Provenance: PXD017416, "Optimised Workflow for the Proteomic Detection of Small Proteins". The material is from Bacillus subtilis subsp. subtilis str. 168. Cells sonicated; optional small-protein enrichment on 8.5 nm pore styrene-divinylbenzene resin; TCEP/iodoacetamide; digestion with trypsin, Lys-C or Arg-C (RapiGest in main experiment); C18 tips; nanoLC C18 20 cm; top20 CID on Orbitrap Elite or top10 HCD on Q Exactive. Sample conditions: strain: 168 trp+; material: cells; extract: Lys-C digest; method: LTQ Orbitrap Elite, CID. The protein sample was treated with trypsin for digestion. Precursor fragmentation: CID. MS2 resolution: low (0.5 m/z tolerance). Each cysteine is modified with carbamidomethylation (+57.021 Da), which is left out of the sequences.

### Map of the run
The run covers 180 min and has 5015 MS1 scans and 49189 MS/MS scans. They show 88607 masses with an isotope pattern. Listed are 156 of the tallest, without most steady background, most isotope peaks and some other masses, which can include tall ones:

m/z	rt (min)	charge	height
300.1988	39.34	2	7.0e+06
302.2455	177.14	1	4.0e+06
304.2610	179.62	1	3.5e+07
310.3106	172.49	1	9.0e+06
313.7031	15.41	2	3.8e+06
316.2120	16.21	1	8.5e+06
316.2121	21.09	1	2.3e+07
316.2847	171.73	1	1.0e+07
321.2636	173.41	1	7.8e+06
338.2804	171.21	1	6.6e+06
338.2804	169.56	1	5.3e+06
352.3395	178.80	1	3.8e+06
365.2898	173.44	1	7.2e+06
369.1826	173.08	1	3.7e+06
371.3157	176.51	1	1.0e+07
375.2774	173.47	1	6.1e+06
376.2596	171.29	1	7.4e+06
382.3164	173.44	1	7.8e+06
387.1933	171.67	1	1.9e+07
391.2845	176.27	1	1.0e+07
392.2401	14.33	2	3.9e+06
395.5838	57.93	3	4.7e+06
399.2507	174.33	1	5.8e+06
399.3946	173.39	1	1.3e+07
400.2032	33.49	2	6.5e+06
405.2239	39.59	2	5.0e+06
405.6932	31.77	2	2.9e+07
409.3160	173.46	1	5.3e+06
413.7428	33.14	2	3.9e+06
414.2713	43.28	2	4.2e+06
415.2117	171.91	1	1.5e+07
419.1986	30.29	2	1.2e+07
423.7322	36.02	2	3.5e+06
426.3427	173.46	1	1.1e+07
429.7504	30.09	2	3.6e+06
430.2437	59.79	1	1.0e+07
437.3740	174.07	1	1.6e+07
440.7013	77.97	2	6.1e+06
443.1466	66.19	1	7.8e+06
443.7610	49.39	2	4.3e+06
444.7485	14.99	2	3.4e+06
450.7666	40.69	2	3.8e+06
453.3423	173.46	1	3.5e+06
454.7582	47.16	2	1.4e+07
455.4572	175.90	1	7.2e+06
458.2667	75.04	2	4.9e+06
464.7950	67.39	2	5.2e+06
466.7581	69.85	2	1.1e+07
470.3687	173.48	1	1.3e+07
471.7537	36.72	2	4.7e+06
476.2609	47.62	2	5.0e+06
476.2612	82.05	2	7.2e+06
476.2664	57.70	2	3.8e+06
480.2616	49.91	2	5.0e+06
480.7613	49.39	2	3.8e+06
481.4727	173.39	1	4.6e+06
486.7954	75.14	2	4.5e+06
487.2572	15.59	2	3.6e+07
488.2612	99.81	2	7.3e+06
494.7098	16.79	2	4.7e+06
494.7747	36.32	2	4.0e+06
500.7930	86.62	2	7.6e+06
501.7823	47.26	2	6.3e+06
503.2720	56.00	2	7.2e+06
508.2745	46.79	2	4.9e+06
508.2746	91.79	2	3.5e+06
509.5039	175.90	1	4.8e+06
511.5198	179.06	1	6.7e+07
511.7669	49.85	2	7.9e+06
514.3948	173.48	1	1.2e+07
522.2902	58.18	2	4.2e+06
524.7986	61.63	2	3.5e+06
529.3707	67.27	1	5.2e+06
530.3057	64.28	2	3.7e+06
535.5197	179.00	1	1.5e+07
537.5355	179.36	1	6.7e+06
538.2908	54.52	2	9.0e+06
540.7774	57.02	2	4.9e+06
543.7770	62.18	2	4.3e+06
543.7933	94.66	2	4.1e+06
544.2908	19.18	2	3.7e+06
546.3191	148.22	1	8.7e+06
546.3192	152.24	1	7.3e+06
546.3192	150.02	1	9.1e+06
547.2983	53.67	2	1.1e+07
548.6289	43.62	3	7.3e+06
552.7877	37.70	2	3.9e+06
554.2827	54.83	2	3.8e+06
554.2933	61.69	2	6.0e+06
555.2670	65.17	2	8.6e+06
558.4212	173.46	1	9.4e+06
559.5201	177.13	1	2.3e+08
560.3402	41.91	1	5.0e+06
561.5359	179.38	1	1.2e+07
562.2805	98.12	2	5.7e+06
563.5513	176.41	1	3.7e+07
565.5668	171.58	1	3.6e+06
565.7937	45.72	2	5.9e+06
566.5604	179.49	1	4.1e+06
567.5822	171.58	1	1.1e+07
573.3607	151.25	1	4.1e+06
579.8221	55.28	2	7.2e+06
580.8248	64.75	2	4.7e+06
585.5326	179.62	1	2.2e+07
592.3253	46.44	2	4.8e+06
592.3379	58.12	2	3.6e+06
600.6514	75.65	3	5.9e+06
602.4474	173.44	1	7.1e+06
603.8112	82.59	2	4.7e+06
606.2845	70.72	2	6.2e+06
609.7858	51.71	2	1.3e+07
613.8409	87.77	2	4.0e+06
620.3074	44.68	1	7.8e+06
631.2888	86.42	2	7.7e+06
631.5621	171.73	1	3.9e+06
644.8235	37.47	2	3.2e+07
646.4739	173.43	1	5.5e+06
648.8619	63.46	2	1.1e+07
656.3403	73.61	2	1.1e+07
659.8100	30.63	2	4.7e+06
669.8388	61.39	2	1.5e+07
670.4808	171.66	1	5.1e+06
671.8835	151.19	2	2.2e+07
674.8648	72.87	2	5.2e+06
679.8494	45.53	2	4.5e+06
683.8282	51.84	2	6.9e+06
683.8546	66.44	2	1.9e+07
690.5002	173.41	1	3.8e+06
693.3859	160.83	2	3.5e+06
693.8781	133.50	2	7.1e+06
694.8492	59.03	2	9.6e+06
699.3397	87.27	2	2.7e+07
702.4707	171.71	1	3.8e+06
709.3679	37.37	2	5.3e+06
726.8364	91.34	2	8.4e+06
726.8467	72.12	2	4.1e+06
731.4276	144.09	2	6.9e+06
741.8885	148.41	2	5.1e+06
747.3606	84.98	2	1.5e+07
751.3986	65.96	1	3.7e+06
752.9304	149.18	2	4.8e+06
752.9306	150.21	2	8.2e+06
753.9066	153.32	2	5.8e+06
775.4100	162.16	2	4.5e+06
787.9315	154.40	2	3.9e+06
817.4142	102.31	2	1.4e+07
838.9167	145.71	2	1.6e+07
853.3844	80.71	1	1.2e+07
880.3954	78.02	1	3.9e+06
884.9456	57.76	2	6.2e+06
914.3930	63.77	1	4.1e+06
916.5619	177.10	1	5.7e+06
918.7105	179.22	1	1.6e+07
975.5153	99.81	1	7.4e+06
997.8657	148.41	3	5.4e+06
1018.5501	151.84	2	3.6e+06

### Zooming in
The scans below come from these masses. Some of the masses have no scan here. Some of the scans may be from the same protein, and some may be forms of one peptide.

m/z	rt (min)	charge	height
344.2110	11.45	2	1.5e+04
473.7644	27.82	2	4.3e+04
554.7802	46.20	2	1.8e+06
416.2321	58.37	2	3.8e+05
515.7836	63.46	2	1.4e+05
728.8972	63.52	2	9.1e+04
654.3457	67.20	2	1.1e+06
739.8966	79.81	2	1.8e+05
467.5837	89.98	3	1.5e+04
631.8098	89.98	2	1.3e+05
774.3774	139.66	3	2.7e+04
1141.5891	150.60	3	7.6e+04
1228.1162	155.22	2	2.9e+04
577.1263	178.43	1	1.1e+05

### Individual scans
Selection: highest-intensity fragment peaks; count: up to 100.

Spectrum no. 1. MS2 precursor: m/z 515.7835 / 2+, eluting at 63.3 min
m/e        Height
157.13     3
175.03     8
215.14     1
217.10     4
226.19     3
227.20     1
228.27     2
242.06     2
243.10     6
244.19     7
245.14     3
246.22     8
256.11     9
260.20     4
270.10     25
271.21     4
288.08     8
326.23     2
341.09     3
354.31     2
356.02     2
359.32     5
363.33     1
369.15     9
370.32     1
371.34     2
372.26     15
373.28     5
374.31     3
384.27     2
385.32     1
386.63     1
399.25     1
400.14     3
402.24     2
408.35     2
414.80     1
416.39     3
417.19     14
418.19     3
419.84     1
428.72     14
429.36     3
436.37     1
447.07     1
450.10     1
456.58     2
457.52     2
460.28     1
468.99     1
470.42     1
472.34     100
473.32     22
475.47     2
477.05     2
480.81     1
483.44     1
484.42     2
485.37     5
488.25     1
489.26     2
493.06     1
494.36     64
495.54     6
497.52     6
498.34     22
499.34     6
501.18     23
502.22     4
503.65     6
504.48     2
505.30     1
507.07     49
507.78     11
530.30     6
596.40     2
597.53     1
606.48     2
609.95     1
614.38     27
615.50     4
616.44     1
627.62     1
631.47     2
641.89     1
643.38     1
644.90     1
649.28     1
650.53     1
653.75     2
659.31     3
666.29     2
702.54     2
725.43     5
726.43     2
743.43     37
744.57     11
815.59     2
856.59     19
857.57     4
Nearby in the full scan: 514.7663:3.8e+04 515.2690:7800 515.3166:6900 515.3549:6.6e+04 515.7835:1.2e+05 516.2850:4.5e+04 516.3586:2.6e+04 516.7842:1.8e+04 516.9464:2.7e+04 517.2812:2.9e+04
Likeliest peptide: (+43.01)-MIEIEKPK (85%)
Peak labels:
244.19 → y2
372.26 → y3
501.18 → y4
614.38 → y5
743.43 → y6
856.59 → y7
428.72 → y7^2
175.03 → b1
288.08 → b2
417.19 → b3
530.30 → b4
659.31 → b5
226.19 → y2-H2O
725.43 → y6-H2O
270.10 → b2-H2O
260.20 → a2
507.07 → prec-H2O^2
373.28 → y3+i
418.19 → b3+i
615.50 → y5+i
744.57 → y6+i
857.57 → y7+i

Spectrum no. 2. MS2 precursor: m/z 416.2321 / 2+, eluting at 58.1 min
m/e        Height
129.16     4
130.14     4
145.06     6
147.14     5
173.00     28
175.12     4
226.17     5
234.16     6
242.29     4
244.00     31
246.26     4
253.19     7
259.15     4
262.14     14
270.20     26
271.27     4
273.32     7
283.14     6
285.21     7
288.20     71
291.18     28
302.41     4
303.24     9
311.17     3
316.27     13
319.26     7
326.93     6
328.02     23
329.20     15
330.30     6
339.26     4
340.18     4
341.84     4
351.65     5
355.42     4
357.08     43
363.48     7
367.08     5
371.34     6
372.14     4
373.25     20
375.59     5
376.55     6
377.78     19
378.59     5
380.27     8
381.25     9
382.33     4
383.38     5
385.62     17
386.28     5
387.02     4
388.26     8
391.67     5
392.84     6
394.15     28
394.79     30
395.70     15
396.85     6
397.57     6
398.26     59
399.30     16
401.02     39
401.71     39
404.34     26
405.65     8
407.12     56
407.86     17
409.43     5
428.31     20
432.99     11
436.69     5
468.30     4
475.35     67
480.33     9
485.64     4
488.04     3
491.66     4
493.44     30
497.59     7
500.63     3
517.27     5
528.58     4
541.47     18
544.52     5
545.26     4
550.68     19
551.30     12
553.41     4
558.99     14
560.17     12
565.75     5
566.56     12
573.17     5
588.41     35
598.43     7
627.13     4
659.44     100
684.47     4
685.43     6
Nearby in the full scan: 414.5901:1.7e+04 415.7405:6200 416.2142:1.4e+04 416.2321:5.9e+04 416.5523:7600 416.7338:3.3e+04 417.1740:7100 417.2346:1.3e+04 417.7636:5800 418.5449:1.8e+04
Likeliest peptide: (+43.01)-EAIALGSK (90%)
Peak labels:
147.14 → y1
234.16 → y2
291.18 → y3
404.34 → y4
475.35 → y5
588.41 → y6
659.44 → y7
173.00 → b1
244.00 → b2
357.08 → b3
428.31 → b4
541.47 → b5
598.43 → b6
685.43 → b7
386.28 → y4-H2O
226.17 → b2-H2O
339.26 → b3-H2O
145.06 → a1
407.12 → prec-H2O^2

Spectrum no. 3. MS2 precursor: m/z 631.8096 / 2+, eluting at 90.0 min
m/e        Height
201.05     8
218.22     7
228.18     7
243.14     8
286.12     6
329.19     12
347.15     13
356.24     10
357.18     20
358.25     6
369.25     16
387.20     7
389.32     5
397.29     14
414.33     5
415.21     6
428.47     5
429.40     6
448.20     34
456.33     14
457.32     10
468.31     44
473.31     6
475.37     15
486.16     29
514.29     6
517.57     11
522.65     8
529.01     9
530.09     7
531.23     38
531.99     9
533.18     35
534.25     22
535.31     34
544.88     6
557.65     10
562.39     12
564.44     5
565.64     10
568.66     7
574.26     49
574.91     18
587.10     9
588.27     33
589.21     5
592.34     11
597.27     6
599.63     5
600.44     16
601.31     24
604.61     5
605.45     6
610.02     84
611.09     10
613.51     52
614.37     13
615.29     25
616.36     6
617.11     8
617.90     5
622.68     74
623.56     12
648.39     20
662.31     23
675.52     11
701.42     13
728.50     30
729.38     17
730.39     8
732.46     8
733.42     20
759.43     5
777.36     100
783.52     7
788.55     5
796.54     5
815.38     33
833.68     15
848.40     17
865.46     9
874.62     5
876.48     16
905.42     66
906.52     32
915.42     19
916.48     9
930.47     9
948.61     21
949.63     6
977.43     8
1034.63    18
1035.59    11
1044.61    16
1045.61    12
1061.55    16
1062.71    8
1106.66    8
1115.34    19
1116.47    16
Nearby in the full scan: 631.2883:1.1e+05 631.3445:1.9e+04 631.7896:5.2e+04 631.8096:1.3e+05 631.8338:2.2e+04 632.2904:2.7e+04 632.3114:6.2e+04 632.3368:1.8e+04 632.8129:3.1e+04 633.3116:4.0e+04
Likeliest peptide: (+43.01)-IETVEISDDAK (90%)
Peak labels:
218.22 → y2
448.20 → y4
535.31 → y5
648.39 → y6
777.36 → y7
389.32 → y7^2
876.48 → y8
977.43 → y9
1106.66 → y10
286.12 → b2
387.20 → b3
486.16 → b4
615.29 → b5
728.50 → b6
815.38 → b7
930.47 → b8
201.05 → y2-NH3
759.43 → y7-H2O
369.25 → b3-H2O
468.31 → b4-H2O
597.27 → b5-H2O
622.68 → prec-H2O^2
616.36 → b5+i
729.38 → b6+i

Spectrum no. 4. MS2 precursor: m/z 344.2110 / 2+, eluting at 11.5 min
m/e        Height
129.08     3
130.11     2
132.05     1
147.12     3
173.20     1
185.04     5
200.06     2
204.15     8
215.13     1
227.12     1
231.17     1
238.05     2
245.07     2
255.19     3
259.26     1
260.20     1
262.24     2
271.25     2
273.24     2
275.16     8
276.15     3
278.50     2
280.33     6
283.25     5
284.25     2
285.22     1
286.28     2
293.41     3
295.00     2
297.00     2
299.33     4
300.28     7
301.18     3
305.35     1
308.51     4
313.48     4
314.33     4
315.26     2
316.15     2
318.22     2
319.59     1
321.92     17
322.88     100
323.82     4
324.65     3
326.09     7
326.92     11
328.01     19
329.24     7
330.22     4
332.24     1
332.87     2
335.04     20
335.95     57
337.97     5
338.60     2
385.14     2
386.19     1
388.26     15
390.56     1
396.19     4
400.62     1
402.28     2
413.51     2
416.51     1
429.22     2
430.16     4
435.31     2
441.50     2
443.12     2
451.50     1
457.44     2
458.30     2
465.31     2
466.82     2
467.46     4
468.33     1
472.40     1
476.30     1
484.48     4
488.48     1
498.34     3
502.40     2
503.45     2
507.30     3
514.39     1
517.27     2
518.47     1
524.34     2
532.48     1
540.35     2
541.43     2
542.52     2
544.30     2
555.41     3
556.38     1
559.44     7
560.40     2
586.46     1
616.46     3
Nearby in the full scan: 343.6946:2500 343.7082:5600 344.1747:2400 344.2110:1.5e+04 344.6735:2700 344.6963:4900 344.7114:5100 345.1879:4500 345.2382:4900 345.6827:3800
Likeliest peptide: AGK(+43.01)LAGK (90%)
Peak labels:
147.12 → y1
204.15 → y2
275.16 → y3
388.26 → y4
559.44 → y5
616.46 → y6
129.08 → b2
300.28 → b3
484.48 → b5
283.25 → b3-NH3
524.34 → b6-NH3
335.04 → prec-H2O^2
560.40 → y5+i

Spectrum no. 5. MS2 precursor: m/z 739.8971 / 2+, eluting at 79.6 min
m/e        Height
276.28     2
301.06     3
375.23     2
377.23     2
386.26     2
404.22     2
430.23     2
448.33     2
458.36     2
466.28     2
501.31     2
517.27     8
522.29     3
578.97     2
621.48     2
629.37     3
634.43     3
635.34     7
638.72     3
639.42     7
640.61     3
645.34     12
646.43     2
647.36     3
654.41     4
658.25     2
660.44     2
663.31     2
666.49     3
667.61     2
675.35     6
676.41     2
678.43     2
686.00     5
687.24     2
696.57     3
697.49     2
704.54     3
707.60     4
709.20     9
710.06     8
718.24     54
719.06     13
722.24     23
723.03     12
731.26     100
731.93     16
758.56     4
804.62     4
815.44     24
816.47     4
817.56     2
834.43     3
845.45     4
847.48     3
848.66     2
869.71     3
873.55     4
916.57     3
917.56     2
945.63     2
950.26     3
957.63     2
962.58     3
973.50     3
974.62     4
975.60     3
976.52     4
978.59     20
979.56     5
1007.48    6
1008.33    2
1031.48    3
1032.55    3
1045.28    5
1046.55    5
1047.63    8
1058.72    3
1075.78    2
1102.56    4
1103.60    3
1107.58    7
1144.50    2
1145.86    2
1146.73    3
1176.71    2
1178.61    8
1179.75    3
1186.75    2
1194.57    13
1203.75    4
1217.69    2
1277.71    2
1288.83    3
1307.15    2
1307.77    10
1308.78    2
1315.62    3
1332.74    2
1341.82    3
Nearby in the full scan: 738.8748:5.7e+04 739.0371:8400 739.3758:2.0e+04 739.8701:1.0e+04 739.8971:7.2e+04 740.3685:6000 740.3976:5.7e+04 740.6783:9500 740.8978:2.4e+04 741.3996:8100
Likeliest peptide: (+43.01)-KLSEYGLQLQEK (65%) / K(+43.01)LSEYGLQLQEK (25%)
The fragments leave the site open.
Peak labels (top candidate):
404.22 → y3
517.27 → y4
645.34 → y5
815.44 → y7
978.59 → y8
1107.58 → y9
1194.57 → y10
1307.77 → y11
501.31 → b4
834.43 → b7
962.58 → b8
1203.75 → b10
1332.74 → b11
386.26 → y3-H2O
647.36 → b5-NH3
1315.62 → b11-NH3
1047.63 → a9
731.26 → prec-H2O^2
979.56 → y8+i
1308.78 → y11+i

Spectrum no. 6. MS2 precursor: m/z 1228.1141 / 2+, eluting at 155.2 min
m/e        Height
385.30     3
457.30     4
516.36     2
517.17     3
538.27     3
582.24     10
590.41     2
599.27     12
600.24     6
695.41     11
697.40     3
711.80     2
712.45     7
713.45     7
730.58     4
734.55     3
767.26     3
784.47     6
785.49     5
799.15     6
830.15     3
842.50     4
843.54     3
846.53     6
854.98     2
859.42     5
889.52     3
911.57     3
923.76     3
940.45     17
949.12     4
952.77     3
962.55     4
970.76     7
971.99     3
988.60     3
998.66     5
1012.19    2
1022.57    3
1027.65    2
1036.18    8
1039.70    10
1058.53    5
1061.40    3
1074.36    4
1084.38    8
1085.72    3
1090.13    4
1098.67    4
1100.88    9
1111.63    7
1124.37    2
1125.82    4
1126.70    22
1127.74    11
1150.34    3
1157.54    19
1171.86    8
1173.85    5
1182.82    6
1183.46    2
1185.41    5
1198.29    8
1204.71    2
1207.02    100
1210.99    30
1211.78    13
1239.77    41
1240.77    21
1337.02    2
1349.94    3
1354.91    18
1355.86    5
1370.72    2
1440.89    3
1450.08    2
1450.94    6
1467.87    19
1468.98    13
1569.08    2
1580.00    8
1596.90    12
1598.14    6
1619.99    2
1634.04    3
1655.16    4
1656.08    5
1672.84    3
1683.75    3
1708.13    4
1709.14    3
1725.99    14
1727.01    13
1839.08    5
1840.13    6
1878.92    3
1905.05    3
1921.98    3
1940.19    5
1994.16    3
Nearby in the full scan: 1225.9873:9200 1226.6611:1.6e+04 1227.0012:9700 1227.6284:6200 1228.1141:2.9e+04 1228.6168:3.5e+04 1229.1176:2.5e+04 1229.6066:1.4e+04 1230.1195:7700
Likeliest peptide: (+43.01)-VLEMTIEELDLSVRSYNCLK (80%)
Peak labels:
697.40 → y5
784.47 → y6
940.45 → y7
1039.70 → y8
1126.70 → y9
1239.77 → y10
1354.91 → y11
1467.87 → y12
734.55 → y12^2
1596.90 → y13
799.15 → y13^2
1725.99 → y14
1839.08 → y15
1940.19 → y16
1036.18 → y17^2
1100.88 → y18^2
1157.54 → y19^2
385.30 → b3
730.58 → b6
859.42 → b7
988.60 → b8
1022.57 → y8-NH3
1450.94 → y12-NH3
599.27 → b5-H2O
712.45 → b6-H2O
1905.05 → b16-NH3
600.24 → b5-H2O+i
1127.74 → y9+i
1240.77 → y10+i
1355.86 → y11+i
1468.98 → y12+i
1727.01 → y14+i
1840.13 → y15+i

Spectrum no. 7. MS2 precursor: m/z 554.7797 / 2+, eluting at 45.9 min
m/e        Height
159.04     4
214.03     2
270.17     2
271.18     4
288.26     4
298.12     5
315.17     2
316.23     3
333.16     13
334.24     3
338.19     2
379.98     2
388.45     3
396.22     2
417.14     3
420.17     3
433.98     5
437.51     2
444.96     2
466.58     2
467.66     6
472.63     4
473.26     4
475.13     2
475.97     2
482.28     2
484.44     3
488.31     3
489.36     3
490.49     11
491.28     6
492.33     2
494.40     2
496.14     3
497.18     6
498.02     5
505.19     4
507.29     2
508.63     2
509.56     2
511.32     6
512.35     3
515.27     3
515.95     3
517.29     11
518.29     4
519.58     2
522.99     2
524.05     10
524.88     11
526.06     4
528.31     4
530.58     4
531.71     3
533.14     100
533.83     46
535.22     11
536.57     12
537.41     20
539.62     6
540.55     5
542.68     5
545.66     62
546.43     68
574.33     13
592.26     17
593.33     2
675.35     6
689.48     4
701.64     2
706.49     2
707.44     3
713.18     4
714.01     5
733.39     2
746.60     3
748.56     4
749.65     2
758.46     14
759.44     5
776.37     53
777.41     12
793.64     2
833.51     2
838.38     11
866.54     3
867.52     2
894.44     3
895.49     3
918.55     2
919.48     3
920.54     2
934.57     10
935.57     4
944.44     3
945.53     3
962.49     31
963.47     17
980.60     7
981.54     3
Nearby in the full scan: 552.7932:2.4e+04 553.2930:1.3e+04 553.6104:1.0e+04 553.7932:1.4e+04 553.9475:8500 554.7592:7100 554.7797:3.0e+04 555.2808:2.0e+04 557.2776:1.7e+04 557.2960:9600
Likeliest peptide: (+43.01)-ARYTGPSWK (85%)
Peak labels:
333.16 → y2
420.17 → y3
517.29 → y4
574.33 → y5
675.35 → y6
838.38 → y7
271.18 → b2
535.22 → b4
592.26 → b5
776.37 → b7
962.49 → b8
315.17 → y2-H2O
417.14 → b3-NH3
758.46 → b7-H2O
944.44 → b8-H2O
545.66 → prec-H2O^2
159.04 → immonium W
593.33 → b5+i
777.41 → b7+i
963.47 → b8+i

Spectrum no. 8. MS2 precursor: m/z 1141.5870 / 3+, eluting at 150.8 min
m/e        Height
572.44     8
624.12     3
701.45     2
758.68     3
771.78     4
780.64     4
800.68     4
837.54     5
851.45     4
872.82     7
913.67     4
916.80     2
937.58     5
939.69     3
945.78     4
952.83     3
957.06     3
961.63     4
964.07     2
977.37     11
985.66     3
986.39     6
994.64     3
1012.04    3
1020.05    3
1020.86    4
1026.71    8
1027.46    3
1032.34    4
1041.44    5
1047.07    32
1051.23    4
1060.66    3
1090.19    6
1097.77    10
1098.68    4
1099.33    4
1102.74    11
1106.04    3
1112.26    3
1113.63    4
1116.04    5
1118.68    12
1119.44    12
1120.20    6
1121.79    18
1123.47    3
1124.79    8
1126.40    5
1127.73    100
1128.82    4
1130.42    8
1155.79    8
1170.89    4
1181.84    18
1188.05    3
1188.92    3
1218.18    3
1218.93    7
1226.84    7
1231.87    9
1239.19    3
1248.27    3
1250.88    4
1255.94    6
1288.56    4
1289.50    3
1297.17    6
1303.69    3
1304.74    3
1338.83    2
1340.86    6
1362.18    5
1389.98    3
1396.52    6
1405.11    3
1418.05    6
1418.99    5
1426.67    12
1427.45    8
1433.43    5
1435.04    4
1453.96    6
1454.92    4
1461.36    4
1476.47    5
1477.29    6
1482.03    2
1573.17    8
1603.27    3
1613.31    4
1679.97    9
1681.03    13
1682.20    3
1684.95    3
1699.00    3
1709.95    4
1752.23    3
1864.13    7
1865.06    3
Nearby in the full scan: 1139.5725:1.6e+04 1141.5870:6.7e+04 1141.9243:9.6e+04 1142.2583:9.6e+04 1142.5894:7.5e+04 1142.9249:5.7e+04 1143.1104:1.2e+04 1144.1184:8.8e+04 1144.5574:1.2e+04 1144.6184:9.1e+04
Likeliest peptide: (+43.01)-LEGTFTRLPERSELAPEINEALIVEFYSR (75%)
Peak labels:
572.44 → y4
701.45 → y5
913.67 → y7
1026.71 → y8
1097.77 → y9
1226.84 → y10
1340.86 → y11
1453.96 → y12
1679.97 → y14
1864.13 → y16
1118.68 → y19^2
1231.87 → y21^2
961.63 → b8
985.66 → b17^2
1099.33 → b19^2
1426.67 → b25^2
1098.68 → y9+i
1454.92 → y12+i
1865.06 → y16+i

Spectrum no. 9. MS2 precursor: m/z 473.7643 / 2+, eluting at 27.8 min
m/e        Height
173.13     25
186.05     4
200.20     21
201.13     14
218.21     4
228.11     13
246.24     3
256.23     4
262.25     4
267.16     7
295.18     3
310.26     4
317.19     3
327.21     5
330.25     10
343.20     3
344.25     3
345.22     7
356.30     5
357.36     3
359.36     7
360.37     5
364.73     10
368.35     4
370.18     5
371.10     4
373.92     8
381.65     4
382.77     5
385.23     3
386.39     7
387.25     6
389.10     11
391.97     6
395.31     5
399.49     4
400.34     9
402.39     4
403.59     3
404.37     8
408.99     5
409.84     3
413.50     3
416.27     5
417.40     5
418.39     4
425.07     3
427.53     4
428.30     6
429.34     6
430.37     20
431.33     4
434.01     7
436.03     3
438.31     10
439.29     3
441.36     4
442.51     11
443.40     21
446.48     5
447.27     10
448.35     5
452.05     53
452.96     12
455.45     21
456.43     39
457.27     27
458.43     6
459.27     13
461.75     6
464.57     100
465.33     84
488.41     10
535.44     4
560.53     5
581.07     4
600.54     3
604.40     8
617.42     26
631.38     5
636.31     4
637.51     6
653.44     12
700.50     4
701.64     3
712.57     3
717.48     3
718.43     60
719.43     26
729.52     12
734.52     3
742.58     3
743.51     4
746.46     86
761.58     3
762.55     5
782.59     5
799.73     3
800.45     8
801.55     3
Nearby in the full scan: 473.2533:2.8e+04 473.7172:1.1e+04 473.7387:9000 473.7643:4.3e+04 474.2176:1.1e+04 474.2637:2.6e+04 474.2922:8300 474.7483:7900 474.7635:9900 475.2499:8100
Likeliest peptide: SLEEVK(+43.01)AK (90%)
Peak labels:
218.21 → y2
488.41 → y4
617.42 → y5
746.46 → y6
373.92 → y6^2
430.37 → y7^2
330.25 → b3
459.27 → b4
729.52 → b6
800.45 → b7
200.20 → y2-H2O
173.13 → a2
464.57 → prec-H2O^2
801.55 → b7+i

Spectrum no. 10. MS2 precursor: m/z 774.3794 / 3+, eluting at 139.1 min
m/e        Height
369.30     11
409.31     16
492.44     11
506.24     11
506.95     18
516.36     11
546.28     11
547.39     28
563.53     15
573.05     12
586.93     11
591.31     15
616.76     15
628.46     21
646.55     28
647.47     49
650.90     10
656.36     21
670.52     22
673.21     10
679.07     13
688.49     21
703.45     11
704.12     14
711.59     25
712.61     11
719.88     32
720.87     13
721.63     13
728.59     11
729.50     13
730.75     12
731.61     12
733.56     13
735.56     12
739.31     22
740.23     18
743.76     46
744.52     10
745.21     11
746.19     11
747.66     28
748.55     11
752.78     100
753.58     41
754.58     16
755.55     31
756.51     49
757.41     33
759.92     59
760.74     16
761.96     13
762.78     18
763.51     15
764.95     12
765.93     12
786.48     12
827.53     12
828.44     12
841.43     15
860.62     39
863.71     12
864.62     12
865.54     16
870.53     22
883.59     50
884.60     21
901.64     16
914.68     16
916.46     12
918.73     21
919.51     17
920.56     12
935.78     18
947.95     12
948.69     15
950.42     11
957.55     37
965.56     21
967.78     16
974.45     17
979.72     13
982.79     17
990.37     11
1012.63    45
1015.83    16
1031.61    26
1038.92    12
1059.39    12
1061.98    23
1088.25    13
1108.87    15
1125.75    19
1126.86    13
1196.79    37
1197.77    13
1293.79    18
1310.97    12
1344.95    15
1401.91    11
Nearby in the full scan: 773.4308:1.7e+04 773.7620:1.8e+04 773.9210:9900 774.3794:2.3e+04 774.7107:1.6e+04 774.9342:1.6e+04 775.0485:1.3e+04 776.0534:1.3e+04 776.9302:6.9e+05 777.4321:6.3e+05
Likeliest peptide: (+43.01)-RAGINTVQELANKTEEDMMK (85%)
Peak labels:
409.31 → y3
755.55 → b7
1012.63 → b9
1125.75 → b10
1196.79 → b11
1088.25 → b19^2
563.53 → b10^2 or y9^2
719.88 → y12^2 or b13^2
865.54 → b8-H2O or y7-H2O
883.59 → b8 or y7
1126.86 → b10+i
1197.77 → b11+i

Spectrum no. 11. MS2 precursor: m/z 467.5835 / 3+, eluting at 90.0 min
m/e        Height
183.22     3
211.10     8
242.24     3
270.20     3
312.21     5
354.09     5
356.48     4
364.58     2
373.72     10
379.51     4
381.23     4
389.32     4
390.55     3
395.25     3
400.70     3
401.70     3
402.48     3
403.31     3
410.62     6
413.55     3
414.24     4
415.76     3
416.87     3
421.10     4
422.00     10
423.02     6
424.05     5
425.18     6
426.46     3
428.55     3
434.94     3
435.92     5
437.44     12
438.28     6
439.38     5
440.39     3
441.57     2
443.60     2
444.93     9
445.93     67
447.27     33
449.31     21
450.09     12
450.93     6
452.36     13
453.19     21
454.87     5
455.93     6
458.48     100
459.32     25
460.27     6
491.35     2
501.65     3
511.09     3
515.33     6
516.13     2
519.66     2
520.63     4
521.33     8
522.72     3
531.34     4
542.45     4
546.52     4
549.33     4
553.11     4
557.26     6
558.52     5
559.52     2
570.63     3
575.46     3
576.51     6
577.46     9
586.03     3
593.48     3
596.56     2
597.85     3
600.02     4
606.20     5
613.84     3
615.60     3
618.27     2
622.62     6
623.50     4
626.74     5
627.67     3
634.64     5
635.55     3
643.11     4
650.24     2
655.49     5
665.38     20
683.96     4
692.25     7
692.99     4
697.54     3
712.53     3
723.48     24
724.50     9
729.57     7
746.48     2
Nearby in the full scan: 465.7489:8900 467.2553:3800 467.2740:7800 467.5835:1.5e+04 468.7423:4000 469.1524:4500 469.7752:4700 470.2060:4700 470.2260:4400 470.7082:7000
Likeliest peptide: LEELGLGLRK(+43.01)DD (70%)
Peak labels:
746.48 → y6
373.72 → y6^2
458.48 → y8^2

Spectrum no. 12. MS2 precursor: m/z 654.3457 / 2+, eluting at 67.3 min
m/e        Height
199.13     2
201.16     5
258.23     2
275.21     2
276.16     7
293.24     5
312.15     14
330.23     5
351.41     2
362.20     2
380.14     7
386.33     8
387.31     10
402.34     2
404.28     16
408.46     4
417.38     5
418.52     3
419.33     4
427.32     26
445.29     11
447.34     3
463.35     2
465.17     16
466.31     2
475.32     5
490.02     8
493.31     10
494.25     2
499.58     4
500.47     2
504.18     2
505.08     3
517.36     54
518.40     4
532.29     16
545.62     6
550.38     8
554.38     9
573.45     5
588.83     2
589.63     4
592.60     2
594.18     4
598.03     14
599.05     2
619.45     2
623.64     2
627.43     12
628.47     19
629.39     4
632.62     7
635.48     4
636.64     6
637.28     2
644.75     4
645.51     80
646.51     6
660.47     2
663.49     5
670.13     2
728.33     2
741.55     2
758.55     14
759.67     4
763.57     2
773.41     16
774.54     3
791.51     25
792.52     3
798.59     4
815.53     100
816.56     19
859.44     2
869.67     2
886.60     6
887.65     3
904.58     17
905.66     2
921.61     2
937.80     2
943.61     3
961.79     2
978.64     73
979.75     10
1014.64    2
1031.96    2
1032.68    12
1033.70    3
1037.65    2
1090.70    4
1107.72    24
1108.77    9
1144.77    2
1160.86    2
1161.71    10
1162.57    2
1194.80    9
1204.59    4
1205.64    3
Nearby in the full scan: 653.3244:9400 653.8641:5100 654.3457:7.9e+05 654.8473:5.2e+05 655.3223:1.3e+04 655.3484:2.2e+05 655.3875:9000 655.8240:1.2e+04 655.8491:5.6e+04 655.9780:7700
Likeliest peptide: LSEYGLQLQEK (99%)
Peak labels:
276.16 → y2
404.28 → y3
517.36 → y4
758.55 → y6
815.53 → y7
408.46 → y7^2
978.64 → y8
490.02 → y8^2
1107.72 → y9
554.38 → y9^2
1194.80 → y10
598.03 → y10^2
201.16 → b2
330.23 → b3
493.31 → b4
550.38 → b5
663.49 → b6
791.51 → b7
904.58 → b8
1032.68 → b9
1161.71 → b10
258.23 → y2-H2O
386.33 → y3-H2O
387.31 → y3-NH3
627.43 → y5-H2O
628.47 → y5-NH3
741.55 → y6-NH3
798.59 → y7-NH3
1090.70 → y9-NH3
312.15 → b3-H2O
475.32 → b4-H2O
532.29 → b5-H2O
773.41 → b7-H2O
886.60 → b8-H2O
1014.64 → b9-H2O
635.48 → a6
494.25 → b4+i
518.40 → y4+i
629.39 → y5-NH3+i
759.67 → y6+i
792.52 → b7+i
816.56 → y7+i
905.66 → b8+i
979.75 → y8+i
1033.70 → b9+i
1108.77 → y9+i
1162.57 → b10+i

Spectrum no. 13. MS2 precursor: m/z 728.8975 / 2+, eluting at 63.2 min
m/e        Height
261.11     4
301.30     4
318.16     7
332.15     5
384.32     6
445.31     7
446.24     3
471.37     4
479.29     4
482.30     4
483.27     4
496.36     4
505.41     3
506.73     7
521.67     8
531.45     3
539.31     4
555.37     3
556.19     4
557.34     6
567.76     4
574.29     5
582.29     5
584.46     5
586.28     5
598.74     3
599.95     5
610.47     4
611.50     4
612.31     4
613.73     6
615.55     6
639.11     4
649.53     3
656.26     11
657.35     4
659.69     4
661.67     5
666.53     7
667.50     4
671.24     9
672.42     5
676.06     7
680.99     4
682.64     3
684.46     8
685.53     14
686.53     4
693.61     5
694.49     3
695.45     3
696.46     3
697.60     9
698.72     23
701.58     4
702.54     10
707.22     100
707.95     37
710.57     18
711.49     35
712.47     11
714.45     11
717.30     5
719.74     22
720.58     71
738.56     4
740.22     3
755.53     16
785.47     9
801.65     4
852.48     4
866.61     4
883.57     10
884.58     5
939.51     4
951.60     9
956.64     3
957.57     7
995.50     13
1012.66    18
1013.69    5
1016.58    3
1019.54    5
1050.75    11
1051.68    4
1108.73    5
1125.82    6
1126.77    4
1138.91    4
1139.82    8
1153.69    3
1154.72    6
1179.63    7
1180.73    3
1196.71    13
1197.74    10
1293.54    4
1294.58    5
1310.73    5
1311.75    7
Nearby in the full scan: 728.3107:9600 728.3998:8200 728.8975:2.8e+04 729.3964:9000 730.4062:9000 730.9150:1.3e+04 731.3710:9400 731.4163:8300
Likeliest peptide: (+43.01)-RAGINTVQELANK (45%)
Peak labels:
445.31 → y4
702.54 → y6
1016.58 → y9
555.37 → b5
755.53 → b7
883.57 → b8
1012.66 → b9
1125.82 → b10
1196.71 → b11
1310.73 → b12
557.34 → y5-NH3
684.46 → y6-H2O
685.53 → y6-NH3
738.56 → b7-NH3
866.61 → b8-NH3
995.50 → b9-NH3
1108.73 → b10-NH3
1179.63 → b11-NH3
656.26 → b12^2 or b6
719.74 → prec-H2O^2
686.53 → y6-NH3+i
1013.69 → b9+i
1126.77 → b10+i
1180.73 → b11-NH3+i
1197.74 → b11+i

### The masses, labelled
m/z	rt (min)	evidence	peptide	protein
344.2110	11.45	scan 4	AGK(+43.01)LAGK	rpsD
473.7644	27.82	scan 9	SLEEVK(+43.01)AK	rpoA
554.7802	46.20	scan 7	(+43.01)-ARYTGPSWK	rpsD
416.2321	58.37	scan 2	(+43.01)-EAIALGSK	rpoA
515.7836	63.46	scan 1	(+43.01)-MIEIEKPK	rpoA
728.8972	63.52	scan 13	(+43.01)-RAGINTVQELANK (only a guess)	rpoA, if the peptide is right
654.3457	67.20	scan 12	LSEYGLQLQEK	rpsD
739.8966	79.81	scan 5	(+43.01)-KLSEYGLQLQEK (site uncertain)	rpsD
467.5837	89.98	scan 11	LEELGLGLRK(+43.01)DD (uncertain)	rpoA, if the peptide is right
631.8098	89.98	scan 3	(+43.01)-IETVEISDDAK	rpoA
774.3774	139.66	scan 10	(+43.01)-RAGINTVQELANKTEEDMMK	rpoA
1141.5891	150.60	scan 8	(+43.01)-LEGTFTRLPERSELAPEINEALIVEFYSR (uncertain)	rpsD, if the peptide is right
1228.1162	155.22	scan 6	(+43.01)-VLEMTIEELDLSVRSYNCLK (uncertain)	rpoA, if the peptide is right
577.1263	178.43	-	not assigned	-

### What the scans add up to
- Scans 1, 2, 3, 9 and 10: 5 peptides of DNA-directed RNA polymerase subunit alpha (rpoA, P20429). These scans cover residues 1-19, 208-215, 268-287 and 295-302 of its 314 residues. Scans 6, 11 and 13 may belong here too.
- Scans 4, 5, 7 and 12: 4 peptides of Small ribosomal subunit protein uS4 (rpsD, P21466). These scans cover residues 2-10, 43-54 and 75-81 of its 200 residues. Scan 8 may belong here too.